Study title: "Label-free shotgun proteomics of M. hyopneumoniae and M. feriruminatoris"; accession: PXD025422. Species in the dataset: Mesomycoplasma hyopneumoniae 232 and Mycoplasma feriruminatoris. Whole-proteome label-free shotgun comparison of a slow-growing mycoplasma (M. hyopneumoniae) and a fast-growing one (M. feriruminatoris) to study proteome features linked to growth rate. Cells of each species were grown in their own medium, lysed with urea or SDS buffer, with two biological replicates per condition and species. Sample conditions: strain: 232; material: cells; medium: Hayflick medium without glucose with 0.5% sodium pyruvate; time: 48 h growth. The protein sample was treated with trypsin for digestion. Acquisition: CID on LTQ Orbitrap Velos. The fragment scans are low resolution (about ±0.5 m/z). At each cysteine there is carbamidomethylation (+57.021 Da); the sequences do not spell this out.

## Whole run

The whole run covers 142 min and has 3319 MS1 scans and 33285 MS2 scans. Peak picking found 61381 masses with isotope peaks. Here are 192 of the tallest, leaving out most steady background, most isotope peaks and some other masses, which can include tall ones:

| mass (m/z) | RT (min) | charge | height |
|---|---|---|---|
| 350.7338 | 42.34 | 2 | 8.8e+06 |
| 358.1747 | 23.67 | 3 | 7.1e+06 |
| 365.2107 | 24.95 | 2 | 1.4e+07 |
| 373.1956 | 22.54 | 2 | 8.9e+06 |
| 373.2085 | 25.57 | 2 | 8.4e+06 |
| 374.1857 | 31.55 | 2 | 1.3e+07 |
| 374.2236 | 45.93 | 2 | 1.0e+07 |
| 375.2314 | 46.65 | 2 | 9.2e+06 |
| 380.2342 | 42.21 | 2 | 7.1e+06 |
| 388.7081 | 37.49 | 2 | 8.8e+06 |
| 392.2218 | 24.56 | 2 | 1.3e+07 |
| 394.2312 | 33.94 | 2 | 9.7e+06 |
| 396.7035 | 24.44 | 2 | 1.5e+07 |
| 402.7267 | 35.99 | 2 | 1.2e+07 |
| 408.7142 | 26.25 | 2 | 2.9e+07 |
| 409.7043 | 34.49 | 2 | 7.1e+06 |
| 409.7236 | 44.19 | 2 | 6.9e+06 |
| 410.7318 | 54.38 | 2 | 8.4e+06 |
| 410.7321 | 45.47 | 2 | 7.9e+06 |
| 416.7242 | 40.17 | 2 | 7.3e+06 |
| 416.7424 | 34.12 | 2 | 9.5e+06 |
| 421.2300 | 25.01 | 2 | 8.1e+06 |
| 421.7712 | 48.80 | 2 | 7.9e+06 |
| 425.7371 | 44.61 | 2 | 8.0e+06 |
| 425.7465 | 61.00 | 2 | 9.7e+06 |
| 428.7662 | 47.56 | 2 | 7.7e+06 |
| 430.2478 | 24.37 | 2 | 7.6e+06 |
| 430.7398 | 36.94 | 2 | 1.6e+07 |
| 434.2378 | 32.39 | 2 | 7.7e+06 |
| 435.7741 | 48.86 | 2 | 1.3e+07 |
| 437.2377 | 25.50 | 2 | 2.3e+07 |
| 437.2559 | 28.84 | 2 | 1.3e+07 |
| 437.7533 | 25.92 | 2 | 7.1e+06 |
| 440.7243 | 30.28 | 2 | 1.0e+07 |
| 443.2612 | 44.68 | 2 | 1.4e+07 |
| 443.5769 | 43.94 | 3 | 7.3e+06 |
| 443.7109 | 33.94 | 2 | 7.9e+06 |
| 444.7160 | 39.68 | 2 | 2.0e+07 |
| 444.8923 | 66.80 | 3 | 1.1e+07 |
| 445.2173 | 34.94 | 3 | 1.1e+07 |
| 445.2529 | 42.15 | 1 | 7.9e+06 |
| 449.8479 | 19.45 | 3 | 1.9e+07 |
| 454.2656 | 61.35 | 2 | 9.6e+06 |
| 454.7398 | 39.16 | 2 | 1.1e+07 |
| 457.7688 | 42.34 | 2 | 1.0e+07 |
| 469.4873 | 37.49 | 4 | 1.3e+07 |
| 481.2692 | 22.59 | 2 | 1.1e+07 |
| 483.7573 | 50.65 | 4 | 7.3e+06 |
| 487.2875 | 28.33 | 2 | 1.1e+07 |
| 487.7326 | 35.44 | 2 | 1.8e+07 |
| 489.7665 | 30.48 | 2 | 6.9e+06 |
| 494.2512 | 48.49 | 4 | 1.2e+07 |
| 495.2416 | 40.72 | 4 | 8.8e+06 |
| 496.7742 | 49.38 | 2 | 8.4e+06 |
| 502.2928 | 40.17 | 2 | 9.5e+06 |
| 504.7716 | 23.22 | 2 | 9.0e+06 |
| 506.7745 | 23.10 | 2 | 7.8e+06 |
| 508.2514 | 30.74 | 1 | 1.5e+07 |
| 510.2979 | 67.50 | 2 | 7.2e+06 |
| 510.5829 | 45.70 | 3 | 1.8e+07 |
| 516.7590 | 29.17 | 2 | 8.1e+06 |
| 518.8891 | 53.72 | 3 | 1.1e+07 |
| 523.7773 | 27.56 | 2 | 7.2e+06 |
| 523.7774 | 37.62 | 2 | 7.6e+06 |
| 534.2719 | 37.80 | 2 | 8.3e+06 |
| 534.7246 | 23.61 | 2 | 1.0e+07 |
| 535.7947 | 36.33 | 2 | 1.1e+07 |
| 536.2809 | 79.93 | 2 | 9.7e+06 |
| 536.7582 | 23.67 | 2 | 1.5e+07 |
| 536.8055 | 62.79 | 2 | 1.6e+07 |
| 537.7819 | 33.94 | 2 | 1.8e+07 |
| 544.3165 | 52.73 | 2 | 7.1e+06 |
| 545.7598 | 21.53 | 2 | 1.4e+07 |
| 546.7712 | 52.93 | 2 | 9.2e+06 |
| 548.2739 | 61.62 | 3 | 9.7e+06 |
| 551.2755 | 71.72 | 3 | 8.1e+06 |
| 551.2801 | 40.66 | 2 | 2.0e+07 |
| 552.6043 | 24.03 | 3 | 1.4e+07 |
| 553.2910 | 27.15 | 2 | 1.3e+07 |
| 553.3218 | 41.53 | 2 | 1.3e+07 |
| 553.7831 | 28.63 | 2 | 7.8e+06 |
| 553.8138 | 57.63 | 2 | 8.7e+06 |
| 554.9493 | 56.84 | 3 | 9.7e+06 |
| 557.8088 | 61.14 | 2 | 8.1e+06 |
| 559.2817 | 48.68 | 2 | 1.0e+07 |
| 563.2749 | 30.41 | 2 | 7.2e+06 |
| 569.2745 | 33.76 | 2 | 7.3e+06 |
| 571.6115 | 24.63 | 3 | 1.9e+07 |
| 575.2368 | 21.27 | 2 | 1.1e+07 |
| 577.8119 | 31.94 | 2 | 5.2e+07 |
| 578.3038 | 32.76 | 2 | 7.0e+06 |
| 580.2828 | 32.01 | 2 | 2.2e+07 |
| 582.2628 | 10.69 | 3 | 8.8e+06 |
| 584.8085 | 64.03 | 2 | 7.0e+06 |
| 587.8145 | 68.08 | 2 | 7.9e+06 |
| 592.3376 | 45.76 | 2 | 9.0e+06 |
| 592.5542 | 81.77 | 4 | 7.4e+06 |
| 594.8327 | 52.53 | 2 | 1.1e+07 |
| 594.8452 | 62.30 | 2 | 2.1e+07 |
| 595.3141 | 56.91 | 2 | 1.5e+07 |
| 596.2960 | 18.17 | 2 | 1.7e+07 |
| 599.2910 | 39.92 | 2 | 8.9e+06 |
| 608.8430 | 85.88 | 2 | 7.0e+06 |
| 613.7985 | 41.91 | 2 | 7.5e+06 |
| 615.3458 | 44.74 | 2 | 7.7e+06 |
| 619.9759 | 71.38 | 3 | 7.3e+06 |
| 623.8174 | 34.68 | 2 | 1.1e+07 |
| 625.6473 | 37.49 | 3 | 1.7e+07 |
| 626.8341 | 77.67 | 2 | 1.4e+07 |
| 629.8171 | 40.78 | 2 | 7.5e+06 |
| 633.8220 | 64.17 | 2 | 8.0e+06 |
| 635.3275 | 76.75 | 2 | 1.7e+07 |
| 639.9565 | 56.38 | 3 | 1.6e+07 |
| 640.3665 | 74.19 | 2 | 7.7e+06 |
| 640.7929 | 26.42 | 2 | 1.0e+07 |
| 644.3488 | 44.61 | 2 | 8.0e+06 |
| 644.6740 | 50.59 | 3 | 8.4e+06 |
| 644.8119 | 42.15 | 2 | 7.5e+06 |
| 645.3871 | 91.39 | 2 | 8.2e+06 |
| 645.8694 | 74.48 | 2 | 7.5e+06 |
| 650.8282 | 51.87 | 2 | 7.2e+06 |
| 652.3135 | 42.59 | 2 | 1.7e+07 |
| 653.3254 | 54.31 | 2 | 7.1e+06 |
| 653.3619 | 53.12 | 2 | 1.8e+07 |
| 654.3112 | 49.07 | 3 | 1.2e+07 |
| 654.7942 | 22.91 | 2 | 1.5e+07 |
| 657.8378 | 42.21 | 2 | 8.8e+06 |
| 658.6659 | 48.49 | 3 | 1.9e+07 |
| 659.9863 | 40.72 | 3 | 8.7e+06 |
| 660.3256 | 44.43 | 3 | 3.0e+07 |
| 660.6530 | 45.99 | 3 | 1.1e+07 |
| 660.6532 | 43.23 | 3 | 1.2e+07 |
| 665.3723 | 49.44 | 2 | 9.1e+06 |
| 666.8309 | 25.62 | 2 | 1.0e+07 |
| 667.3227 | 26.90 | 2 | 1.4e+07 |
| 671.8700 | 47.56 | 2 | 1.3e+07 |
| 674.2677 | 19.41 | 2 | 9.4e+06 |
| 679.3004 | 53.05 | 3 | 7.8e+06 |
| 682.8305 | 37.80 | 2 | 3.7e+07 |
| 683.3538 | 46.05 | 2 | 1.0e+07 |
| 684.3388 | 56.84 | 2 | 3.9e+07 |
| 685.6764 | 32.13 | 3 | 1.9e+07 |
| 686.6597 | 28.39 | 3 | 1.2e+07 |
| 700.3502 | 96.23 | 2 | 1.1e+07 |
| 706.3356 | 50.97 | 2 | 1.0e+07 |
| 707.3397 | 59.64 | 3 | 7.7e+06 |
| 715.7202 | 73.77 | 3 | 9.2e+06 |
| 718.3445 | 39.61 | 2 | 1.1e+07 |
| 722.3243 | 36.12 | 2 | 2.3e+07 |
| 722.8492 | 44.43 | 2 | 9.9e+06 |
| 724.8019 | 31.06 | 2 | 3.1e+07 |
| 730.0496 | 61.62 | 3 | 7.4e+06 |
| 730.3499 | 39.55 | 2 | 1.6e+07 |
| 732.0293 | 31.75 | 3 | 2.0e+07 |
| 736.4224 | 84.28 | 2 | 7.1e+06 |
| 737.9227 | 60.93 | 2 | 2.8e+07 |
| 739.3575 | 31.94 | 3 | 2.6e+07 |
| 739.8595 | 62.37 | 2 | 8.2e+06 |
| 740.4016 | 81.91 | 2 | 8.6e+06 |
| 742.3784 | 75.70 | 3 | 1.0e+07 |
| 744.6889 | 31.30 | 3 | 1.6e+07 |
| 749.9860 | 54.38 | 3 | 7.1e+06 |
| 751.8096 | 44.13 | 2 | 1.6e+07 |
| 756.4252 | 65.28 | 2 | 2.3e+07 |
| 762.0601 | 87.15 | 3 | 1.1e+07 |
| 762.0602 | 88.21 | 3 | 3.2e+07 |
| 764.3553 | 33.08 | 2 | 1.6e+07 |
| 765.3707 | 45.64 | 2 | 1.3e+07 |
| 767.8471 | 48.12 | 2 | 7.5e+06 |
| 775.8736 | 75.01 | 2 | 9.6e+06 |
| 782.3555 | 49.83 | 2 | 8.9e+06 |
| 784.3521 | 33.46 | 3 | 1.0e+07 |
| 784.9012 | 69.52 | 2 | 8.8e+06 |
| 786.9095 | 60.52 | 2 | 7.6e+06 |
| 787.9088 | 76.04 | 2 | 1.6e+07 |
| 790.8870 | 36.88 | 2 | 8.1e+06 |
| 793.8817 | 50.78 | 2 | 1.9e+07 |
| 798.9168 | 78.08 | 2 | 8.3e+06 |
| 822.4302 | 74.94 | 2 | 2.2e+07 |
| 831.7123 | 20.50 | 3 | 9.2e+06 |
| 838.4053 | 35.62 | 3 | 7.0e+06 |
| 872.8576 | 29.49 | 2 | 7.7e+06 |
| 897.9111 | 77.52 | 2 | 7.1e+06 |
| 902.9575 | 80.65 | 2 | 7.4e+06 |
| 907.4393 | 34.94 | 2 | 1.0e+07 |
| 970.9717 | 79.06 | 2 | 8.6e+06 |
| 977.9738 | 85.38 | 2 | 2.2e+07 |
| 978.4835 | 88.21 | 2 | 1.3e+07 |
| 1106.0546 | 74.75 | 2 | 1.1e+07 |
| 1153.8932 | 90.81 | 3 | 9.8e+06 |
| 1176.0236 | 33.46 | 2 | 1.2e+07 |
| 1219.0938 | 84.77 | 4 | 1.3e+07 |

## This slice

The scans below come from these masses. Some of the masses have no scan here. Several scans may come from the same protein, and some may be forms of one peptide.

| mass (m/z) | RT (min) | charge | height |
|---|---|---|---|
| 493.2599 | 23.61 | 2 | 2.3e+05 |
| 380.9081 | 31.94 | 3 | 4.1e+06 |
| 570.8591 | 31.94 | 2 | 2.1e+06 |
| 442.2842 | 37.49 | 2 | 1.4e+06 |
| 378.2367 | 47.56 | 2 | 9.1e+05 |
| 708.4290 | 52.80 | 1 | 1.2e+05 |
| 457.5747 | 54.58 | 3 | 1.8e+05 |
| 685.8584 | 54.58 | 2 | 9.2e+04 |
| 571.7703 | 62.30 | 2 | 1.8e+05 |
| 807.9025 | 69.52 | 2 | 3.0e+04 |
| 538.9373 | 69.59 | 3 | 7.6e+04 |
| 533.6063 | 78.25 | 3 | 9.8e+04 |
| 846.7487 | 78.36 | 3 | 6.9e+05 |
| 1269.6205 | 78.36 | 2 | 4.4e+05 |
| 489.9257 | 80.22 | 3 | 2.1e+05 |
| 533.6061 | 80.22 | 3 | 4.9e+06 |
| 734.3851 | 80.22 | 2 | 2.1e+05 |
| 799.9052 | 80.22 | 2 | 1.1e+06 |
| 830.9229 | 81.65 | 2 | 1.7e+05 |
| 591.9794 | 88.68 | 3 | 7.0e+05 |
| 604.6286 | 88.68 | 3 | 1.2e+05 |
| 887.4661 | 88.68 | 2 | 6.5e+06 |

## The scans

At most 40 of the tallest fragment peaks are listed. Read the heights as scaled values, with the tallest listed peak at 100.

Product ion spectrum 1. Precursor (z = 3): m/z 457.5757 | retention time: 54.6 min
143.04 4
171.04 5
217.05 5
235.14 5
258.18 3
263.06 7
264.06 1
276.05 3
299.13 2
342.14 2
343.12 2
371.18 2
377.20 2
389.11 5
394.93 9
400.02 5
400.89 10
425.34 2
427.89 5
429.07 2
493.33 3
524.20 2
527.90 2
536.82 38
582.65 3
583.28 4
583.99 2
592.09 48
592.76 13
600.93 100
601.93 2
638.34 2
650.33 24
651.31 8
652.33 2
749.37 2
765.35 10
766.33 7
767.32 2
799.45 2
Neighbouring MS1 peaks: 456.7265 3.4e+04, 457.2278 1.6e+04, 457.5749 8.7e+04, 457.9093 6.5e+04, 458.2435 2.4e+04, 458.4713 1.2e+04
Assigned peaks:
y10++	600.93
y10-H2O++	592.09
y9++	536.82
y11++	650.33
y10+++	400.89
y10-H2O+++	394.93
y7++	427.89
b2	171.04
a2	143.04
y8++	493.33
y9-H2O++	527.90
Putative peptide: AVQSMIEHTLNK - 99%
From: Chaperone protein DnaK (dnaK, Q49539, Mesomycoplasma hyopneumoniae)

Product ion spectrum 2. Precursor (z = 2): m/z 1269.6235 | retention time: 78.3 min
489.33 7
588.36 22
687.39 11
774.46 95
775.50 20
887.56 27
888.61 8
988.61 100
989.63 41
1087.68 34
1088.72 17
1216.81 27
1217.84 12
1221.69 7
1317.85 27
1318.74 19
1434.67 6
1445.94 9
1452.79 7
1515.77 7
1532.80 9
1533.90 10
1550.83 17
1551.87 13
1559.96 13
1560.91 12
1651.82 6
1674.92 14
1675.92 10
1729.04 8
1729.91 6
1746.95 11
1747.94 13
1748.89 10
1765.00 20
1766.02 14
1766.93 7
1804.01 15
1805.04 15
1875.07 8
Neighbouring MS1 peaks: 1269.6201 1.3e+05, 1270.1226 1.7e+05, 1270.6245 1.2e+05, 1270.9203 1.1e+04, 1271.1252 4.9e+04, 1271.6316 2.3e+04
Assigned peaks:
y9	988.61
y7	774.46
y9 isotope	989.63
y10	1087.68
y12	1317.85
y8	887.56
y11	1216.81
y5	588.36
y7 isotope	775.50
b16	1765.00
y12 isotope	1318.74
y10 isotope	1088.72
b14	1550.83
y16 isotope	1805.04
y16	1804.01
b16 isotope	1766.02
y15	1674.92
b16-NH3	1747.94
b14 isotope	1551.87
y14	1559.96
y14 isotope	1560.91
y11 isotope	1217.84
y6	687.39
b16-H2O	1746.95
y15 isotope	1675.92
b16-NH3 isotope	1748.89
y13	1445.94
b14-H2O	1532.80
y8 isotope	888.61
y17	1875.07
y4	489.33
b11	1221.69
b15	1651.82
b13-NH3	1434.67
Putative peptide: SQIFSTAEDNQTEVTISVVQGER - 99%
From: Chaperone protein DnaK (dnaK, Q49539, Mesomycoplasma hyopneumoniae)

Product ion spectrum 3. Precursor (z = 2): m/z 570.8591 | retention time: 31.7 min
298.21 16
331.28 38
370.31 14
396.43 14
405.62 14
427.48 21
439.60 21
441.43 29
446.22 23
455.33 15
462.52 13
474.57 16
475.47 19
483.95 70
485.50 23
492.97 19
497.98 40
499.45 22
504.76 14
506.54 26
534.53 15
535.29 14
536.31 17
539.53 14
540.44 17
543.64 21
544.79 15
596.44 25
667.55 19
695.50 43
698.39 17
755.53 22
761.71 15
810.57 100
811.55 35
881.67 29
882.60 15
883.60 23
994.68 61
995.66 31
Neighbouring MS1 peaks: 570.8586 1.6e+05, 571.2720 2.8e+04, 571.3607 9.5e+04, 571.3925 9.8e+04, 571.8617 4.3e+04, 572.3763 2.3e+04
Assigned peaks:
b7	810.57
b9	994.68
b6	695.50
b9++	497.98
y3	331.28
b7 isotope	811.55
b9 isotope	995.66
b8	881.67
b8++	441.43
b5	596.44
y4	446.22
y8	883.60
y7	755.53
a6	667.55
b8 isotope	882.60
a4	455.33
Putative peptide: TRKPIVDALK - 99%
From: Chaperone protein DnaK (dnaK, Q49539, Mesomycoplasma hyopneumoniae)

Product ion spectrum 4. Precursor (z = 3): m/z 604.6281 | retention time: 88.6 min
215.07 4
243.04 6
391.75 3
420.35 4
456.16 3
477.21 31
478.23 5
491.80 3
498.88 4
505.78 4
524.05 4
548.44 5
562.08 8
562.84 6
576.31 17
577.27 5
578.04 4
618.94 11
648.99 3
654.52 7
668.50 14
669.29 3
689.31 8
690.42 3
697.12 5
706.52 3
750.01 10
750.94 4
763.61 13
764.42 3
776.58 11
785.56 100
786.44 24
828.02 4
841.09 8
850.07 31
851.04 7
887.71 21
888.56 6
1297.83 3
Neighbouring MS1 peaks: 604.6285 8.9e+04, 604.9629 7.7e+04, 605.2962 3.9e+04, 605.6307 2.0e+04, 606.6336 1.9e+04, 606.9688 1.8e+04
Assigned peaks:
y15++	785.56
y16++	850.07
y5	477.21
y6	576.31
b12++	668.50
b11++	618.94
y15-H2O++	776.58
y14++	750.01
y16-H2O++	841.09
b10++	562.08
y7	689.31
b2	243.04
y5 isotope	478.23
y6 isotope	577.27
b9++	505.78
a2	215.07
y4	420.35
y13++	706.52
y12++	648.99
b8++	456.16
y7 isotope	690.42
Putative peptide: IEASDLDEVLLVGGSTR plus a calcium ion in place of two protons (+37.947 Da), site not determined - 90%
From: Chaperone protein DnaK (dnaK, Q49539, Mesomycoplasma hyopneumoniae)

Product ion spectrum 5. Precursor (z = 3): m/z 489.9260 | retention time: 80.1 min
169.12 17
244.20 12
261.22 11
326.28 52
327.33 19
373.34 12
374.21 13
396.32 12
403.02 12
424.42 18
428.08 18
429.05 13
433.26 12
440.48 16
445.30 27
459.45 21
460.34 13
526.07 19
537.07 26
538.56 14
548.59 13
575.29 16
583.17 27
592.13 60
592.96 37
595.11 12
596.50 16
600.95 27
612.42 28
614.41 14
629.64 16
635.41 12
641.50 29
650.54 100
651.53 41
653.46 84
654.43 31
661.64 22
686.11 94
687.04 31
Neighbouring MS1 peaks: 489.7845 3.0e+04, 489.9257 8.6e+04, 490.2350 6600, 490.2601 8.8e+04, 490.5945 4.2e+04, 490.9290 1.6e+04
Compared with scan 1, the neutral mass is about 97.05 Da heavier. Shared peaks include scan 1's y9++, y10++ and y11++.
Assigned peaks:
y11++	650.54
y12++	686.11
y5	612.42
y10++	600.95
y9++	537.07
b12++	661.64
y7++ or y11-H2O+++	428.08
b2	169.12
b6	614.41
y3	374.21
b4	396.32
y2	261.22
Putative peptide: PAVQSMIEHTLNK - 99%
From: Chaperone protein DnaK (dnaK, Q49539, Mesomycoplasma hyopneumoniae)

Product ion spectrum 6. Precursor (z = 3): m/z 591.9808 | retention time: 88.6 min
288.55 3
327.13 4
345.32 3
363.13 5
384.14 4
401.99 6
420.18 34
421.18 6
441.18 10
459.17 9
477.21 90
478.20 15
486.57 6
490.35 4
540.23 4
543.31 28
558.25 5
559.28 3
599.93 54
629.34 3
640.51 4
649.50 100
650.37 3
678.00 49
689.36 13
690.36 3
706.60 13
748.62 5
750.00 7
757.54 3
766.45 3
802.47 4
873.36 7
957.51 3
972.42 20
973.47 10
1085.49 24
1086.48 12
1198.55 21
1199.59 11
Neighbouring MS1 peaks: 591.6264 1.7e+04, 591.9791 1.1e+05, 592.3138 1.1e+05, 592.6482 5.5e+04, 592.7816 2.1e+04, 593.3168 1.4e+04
Relative to scan 4, this peptide measures about 37.94 Da lighter. The peaks in common include that scan's y4, y5 and y7. Shifted by that mass, divided by the ion's charge: that scan's b10++ to 543.31, b11++ to 599.93, b12++ to 649.50, y15++ to 766.45.
Assigned peaks:
b12++	649.50
y5	477.21
b11++	599.93
b13++	678.00
y4	420.18
b10++	543.31
b10	1085.49
b11	1198.55
b9	972.42
y5 isotope	478.20
y7	689.36
b14++	706.60
b10 isotope	1086.48
b11 isotope	1199.59
b9 isotope	973.47
y5-H2O	459.17
b8	873.36
b15++	750.00
y4 isotope	421.18
y6-H2O	558.25
y3	363.13
b12-H2O++	640.51
y8	802.47
b6	629.34
y7 isotope	690.36
y15++	766.45
y15-H2O++	757.54
y6++	288.55
Putative peptide: IEASDLDEVLLVGGSTR - 99%
From: Chaperone protein DnaK (dnaK, Q49539, Mesomycoplasma hyopneumoniae)

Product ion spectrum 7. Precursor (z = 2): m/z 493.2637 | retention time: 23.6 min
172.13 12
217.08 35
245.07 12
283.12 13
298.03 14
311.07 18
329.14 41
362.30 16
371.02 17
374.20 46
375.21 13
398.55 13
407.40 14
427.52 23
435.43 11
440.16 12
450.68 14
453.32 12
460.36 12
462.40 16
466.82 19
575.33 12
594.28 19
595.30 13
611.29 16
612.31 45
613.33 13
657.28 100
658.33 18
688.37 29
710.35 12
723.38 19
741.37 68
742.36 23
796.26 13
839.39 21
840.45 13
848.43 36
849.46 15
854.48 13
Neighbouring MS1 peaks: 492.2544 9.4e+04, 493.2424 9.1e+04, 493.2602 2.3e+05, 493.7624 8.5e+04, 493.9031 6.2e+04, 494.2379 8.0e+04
Assigned peaks:
y6	741.37
y3 or b3	374.20
y5	612.31
a2	217.08
y6 isotope	742.36
b7	839.39
b5-H2O or y5-H2O	594.28
y6-H2O	723.38
y5 isotope	613.33
y7	854.48
b7 isotope	840.45
b2	245.07
Putative peptide: MIEHTLNK - 98%
From: Chaperone protein DnaK (dnaK, Q49539, Mesomycoplasma hyopneumoniae)

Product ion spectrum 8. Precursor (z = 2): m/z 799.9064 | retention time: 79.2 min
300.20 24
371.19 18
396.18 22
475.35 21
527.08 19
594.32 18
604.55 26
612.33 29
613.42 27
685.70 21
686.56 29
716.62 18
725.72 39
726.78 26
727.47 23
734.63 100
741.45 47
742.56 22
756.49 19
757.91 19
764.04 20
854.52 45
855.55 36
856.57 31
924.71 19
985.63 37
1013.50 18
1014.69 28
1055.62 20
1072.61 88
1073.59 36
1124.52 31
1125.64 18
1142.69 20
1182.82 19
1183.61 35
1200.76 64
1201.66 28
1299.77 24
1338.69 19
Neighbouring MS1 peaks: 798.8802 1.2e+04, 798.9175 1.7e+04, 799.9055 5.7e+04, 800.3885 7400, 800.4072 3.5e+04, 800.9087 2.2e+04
Relative to scan 7, this peptide measures about 613.29 Da heavier. The peaks in common include scan 7's y5, y6 and y7.
Assigned peaks:
y13++	734.63
y9	1072.61
y10	1200.76
y6	741.45
y7	854.52
y8	985.63
y9 isotope	1073.59
y10-NH3	1183.61
b10	1124.52
y5	612.33
y10 isotope	1201.66
y11	1299.77
b3	300.20
b7-H2O	727.47
y6 isotope	742.56
y4	475.35
y9-NH3	1055.62
b12	1338.69
a4	371.19
y5-H2O	594.32
b10 isotope	1125.64
Putative peptide: MPAVQSMIEHTLNK - 99%
From: Chaperone protein DnaK (dnaK, Q49539, Mesomycoplasma hyopneumoniae)

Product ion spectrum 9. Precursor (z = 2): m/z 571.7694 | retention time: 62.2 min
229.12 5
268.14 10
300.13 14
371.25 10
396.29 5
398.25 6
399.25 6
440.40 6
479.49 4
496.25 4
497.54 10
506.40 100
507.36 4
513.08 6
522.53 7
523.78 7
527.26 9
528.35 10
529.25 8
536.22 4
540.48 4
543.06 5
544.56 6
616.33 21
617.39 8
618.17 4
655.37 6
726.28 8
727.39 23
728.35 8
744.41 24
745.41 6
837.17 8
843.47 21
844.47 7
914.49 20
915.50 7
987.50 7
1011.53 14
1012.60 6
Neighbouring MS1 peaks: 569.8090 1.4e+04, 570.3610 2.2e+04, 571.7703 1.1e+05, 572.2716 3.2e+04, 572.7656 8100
Against scan 8, this peptide measures about 456.27 Da lighter. Recurring here: scan 8's b3. Moved by the same mass: scan 8's y7 to 398.25 (y3 here), y8 to 529.25 (y4 here), y9 to 616.33 (y5 here), y10 to 744.41 (y6 here), y11 to 843.47 (y7 here).
Assigned peaks:
y9++	506.40
y6	744.41
b7-H2O or y6-NH3	727.39
y7	843.47
y5	616.33
y8	914.49
b3	300.13
y9	1011.53
y2-NH3	268.14
a4	371.25
b5	527.26
y5 isotope	617.39
y6-H2O	726.28
y4	529.25
y8 isotope	915.50
y7 isotope	844.47
b9	987.50
b4	399.25
y3	398.25
b7	745.41
y9 isotope	1012.60
b2	229.12
Putative peptide: MPAVQSMIEH - 99%
From: Chaperone protein DnaK (dnaK, Q49539, Mesomycoplasma hyopneumoniae)

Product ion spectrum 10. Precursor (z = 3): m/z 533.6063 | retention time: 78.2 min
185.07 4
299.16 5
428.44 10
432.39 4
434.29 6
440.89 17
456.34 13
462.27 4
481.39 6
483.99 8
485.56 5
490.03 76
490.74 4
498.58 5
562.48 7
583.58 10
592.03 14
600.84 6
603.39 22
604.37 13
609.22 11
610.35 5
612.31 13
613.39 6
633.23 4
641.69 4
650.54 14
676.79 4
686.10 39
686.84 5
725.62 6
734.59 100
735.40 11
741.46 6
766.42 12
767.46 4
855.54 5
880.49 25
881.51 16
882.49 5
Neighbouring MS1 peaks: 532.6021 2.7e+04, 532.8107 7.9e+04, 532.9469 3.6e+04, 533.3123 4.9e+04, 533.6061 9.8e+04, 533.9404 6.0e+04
Same neutral mass as scan 8, in a different charge state. Shared peaks include that scan's y5, y6 and y13++.
Assigned peaks:
y13++	734.59
y13+++	490.03
y12++	686.10
y10-H2O++	592.03
y11++	650.54
y5	612.31
y6	741.46
y10++	600.84
Putative peptide: MPAVQSMIEHTLNK - 99%
From: Chaperone protein DnaK (dnaK, Q49539, Mesomycoplasma hyopneumoniae)

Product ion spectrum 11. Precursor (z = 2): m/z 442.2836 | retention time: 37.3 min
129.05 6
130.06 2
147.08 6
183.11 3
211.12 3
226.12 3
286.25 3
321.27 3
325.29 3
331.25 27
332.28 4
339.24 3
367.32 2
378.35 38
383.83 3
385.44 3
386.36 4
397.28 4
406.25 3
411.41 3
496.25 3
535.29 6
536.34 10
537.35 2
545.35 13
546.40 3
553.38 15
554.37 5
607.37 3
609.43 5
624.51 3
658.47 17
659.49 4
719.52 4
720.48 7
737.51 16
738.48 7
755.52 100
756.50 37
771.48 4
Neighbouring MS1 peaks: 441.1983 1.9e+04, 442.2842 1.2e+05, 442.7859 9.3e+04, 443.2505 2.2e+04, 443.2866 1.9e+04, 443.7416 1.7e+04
Compared with scan 3, this peptide measures about 257.15 Da lighter. Shared peaks include that scan's y3 and y7. Shifted by that mass: scan 3's b5 to 339.24 (b3 here), b7 to 553.38 (b5 here), b8 to 624.51 (b6 here), b9 to 737.51 (b7 here).
Assigned peaks:
y7	755.52
y7++	378.35
y7 isotope	756.50
y3	331.25
y6	658.47
b7	737.51
b5	553.38
y5	545.35
b5-NH3	536.34
b7-NH3	720.48
y1-H2O	129.05
b5-H2O	535.29
y1	147.08
b5 isotope	554.37
b7-H2O	719.52
y6 isotope	659.49
b3-H2O	321.27
b6	624.51
b3	339.24
b6-NH3	607.37
b2	226.12
y5 isotope	546.40
b5-NH3 isotope	537.35
Putative peptide: KPIVDALK - 99%
From: Chaperone protein DnaK (dnaK, Q49539, Mesomycoplasma hyopneumoniae)

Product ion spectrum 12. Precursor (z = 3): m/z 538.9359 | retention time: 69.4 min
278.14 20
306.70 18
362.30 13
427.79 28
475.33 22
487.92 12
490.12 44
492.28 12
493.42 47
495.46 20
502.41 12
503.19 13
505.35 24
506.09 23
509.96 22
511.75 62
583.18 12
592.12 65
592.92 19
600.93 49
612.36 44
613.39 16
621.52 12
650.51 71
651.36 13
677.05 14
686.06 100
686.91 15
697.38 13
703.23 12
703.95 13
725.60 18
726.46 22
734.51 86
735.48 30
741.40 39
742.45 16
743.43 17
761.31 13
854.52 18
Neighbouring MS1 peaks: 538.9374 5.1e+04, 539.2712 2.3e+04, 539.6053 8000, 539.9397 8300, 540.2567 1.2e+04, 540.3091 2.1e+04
Compared with scan 8, the neutral mass is about 15.99 Da heavier. Shared peaks include that scan's y4, y5, y6, y7 and y13++.
Assigned peaks:
y12++	686.06
y13++	734.51
y11++	650.51
y10++	600.93
y8++	493.42
y5	612.36
y13+++	490.12
y6	741.40
y7++	427.79
y4	475.33
y7	854.52
y6 isotope	742.45
y5 isotope	613.39
b7	761.31
b9++	502.41
b11++	621.52
Putative peptide: M(+15.99)PAVQSMIEHTLNK - 99%
From: Chaperone protein DnaK (dnaK, Q49539, Mesomycoplasma hyopneumoniae)

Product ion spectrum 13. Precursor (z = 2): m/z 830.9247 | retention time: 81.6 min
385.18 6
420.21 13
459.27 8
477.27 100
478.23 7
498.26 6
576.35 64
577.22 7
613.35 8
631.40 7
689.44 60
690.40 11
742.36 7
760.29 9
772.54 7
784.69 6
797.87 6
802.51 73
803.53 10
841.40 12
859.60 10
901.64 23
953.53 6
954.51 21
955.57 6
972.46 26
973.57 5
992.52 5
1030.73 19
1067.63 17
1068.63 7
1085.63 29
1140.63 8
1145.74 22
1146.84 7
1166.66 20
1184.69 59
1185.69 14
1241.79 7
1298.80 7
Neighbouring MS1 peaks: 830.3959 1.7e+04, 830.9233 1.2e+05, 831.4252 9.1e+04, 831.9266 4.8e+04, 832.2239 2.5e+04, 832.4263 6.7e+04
Compared with scan 6, the neutral mass is about 113.09 Da lighter. Recurring here: that scan's y4, y5, y7 and y8. Shifted by that mass: that scan's b8 to 760.29 (b7 here), b9 to 859.60 (b8 here), b10 to 972.46 (b9 here), b11 to 1085.63 (b10 here).
Assigned peaks:
y5	477.27
y8	802.51
y6	576.35
y7	689.44
b11	1184.69
b10	1085.63
b9	972.46
y9	901.64
y11	1145.74
b9-H2O	954.51
b11-H2O	1166.66
y10	1030.73
b10-H2O	1067.63
b11 isotope	1185.69
y4	420.21
b8-H2O	841.40
y7 isotope	690.40
y8 isotope	803.53
b8	859.60
b7	760.29
b6-H2O	613.35
y5-H2O	459.27
y5 isotope	478.23
b6	631.40
y11 isotope	1146.84
y6 isotope	577.22
b13	1298.80
b10-H2O isotope	1068.63
b7-H2O	742.36
b5-H2O	498.26
b4-H2O	385.18
b9-H2O isotope	955.57
b9 isotope	973.57
Putative peptide: EASDLDEVLLVGGSTR - 99%
From: Chaperone protein DnaK (dnaK, Q49539, Mesomycoplasma hyopneumoniae)

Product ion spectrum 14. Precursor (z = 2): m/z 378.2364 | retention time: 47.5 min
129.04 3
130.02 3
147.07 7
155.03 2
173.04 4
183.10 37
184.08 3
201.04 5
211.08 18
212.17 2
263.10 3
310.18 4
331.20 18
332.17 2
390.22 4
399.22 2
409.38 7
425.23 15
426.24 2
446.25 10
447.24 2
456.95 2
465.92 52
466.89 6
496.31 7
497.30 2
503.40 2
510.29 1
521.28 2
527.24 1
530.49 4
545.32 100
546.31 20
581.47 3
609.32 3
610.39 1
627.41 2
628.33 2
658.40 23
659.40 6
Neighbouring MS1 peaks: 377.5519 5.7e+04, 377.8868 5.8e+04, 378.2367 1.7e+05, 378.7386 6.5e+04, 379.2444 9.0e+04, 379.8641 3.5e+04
Relative to scan 11, the neutral mass is about 128.09 Da lighter. Shared peaks include that scan's y1, y3, y5 and y6. Moved by the same mass: that scan's b3 to 211.08 (b2 here), b5 to 425.23 (b4 here), b6 to 496.31 (b5 here), b7 to 609.32 (b6 here).
Assigned peaks:
y5	545.32
a2	183.10
y6	658.40
y5 isotope	546.31
y3	331.20
b2	211.08
b4	425.23
y4	446.25
y1	147.07
b5	496.31
y6 isotope	659.40
b3	310.18
y1-NH3	130.02
b6	609.32
y1-H2O	129.04
b5 isotope	497.30
b4 isotope	426.24
y4 isotope	447.24
b6 isotope	610.39
Putative peptide: PIVDALK - 99%
From: Chaperone protein DnaK (dnaK, Q49539, Mesomycoplasma hyopneumoniae)

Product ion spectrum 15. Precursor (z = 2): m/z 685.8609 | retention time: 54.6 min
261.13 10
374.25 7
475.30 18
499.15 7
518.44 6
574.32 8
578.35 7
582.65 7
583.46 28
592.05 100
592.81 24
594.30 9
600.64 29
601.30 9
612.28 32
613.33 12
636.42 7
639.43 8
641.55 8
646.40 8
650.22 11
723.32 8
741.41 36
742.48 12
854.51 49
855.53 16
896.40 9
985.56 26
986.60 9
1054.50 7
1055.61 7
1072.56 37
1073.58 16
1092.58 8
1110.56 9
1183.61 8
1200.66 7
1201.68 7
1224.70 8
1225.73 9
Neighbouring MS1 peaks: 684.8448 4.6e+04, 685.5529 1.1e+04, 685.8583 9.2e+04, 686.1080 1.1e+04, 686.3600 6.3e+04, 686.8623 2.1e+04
Relative to scan 5, the neutral mass is about 97.05 Da lighter. Shared peaks include that scan's y2, y3, y5, y10++ and y11++.
Assigned peaks:
y10-H2O++	592.05
y7	854.51
y9	1072.56
y6	741.41
y5	612.28
y8	985.56
y4	475.30
y7 isotope	855.53
y9 isotope	1073.58
y6 isotope	742.48
y11++	650.22
y2	261.13
b10	1110.56
y10++	601.30
y8 isotope	986.60
b8	896.40
y5-H2O	594.30
b11	1224.70
y11-H2O++	641.55
y6-H2O	723.32
y10-NH3	1183.61
b10-H2O	1092.58
y10	1200.66
y9-H2O	1054.50
b5-H2O	499.15
y10 isotope	1201.68
y3	374.25
Putative peptide: AVQSMIEHTLNK - 99%
From: Chaperone protein DnaK (dnaK, Q49539, Mesomycoplasma hyopneumoniae)

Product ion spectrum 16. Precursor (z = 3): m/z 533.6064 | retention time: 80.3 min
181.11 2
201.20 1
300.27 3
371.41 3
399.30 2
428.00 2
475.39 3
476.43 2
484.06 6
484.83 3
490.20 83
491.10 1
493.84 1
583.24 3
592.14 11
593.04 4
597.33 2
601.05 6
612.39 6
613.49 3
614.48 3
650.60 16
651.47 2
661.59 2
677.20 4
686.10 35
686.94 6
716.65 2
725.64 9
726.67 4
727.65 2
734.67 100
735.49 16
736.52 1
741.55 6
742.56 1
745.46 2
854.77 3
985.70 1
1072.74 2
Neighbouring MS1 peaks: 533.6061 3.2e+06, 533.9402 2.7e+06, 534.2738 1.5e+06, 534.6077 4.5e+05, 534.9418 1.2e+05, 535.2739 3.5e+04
Same precursor as scan 10, but 2 min later. Shared peaks include that scan's y5, y6, y10++, y11++, y12++, y13++ and y13+++.
Assigned peaks:
y13++	734.67
y13+++	490.20
y12++	686.10
y11++	650.60
y10-H2O++	592.14
y13-H2O++	725.64
y5	612.39
y10++	601.05
y6	741.55
b3	300.27
y4	475.39
b6	614.48
b4	399.30
y7++	428.00
b7	745.46
y9	1072.74
y6 isotope	742.56
y8	985.70
Putative peptide: MPAVQSMIEHTLNK - 99%
From: Chaperone protein DnaK (dnaK, Q49539, Mesomycoplasma hyopneumoniae)

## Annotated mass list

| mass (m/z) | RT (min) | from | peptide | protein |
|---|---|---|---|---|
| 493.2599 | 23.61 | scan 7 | MIEHTLNK | dnaK |
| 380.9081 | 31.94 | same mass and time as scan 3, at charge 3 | TRKPIVDALK | dnaK |
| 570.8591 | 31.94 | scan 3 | TRKPIVDALK | dnaK |
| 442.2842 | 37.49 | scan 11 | KPIVDALK | dnaK |
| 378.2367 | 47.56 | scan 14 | PIVDALK | dnaK |
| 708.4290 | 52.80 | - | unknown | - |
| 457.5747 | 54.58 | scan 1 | AVQSMIEHTLNK | dnaK |
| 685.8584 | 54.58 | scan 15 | AVQSMIEHTLNK | dnaK |
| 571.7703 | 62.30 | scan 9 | MPAVQSMIEH | dnaK |
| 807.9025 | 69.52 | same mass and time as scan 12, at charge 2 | M(+15.99)PAVQSMIEHTLNK | dnaK |
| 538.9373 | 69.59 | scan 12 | M(+15.99)PAVQSMIEHTLNK | dnaK |
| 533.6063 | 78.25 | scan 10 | MPAVQSMIEHTLNK | dnaK |
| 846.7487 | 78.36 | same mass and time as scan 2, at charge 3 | SQIFSTAEDNQTEVTISVVQGER | dnaK |
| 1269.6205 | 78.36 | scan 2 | SQIFSTAEDNQTEVTISVVQGER | dnaK |
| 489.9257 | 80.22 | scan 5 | PAVQSMIEHTLNK | dnaK |
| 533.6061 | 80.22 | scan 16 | MPAVQSMIEHTLNK | dnaK |
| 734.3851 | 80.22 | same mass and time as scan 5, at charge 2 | PAVQSMIEHTLNK | dnaK |
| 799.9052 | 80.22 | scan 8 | MPAVQSMIEHTLNK | dnaK |
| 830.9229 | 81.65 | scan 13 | EASDLDEVLLVGGSTR | dnaK |
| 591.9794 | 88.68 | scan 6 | IEASDLDEVLLVGGSTR | dnaK |
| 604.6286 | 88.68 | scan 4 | IEASDLDEVLLVGGSTR, carrying a calcium ion in place of two protons (+37.947 Da) at an undetermined site | dnaK |
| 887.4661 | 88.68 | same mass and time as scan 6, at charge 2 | IEASDLDEVLLVGGSTR | dnaK |

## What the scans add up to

- Scans 1, 2, 3, 4, 5, 6, 7, 8, 9, 10, 11, 12, 13, 14, 15 and 16: 11 peptides of Chaperone protein DnaK (dnaK, Q49539, Mesomycoplasma hyopneumoniae). These scans cover residues 288-297, 301-331 and 395-417 of its 600 residues.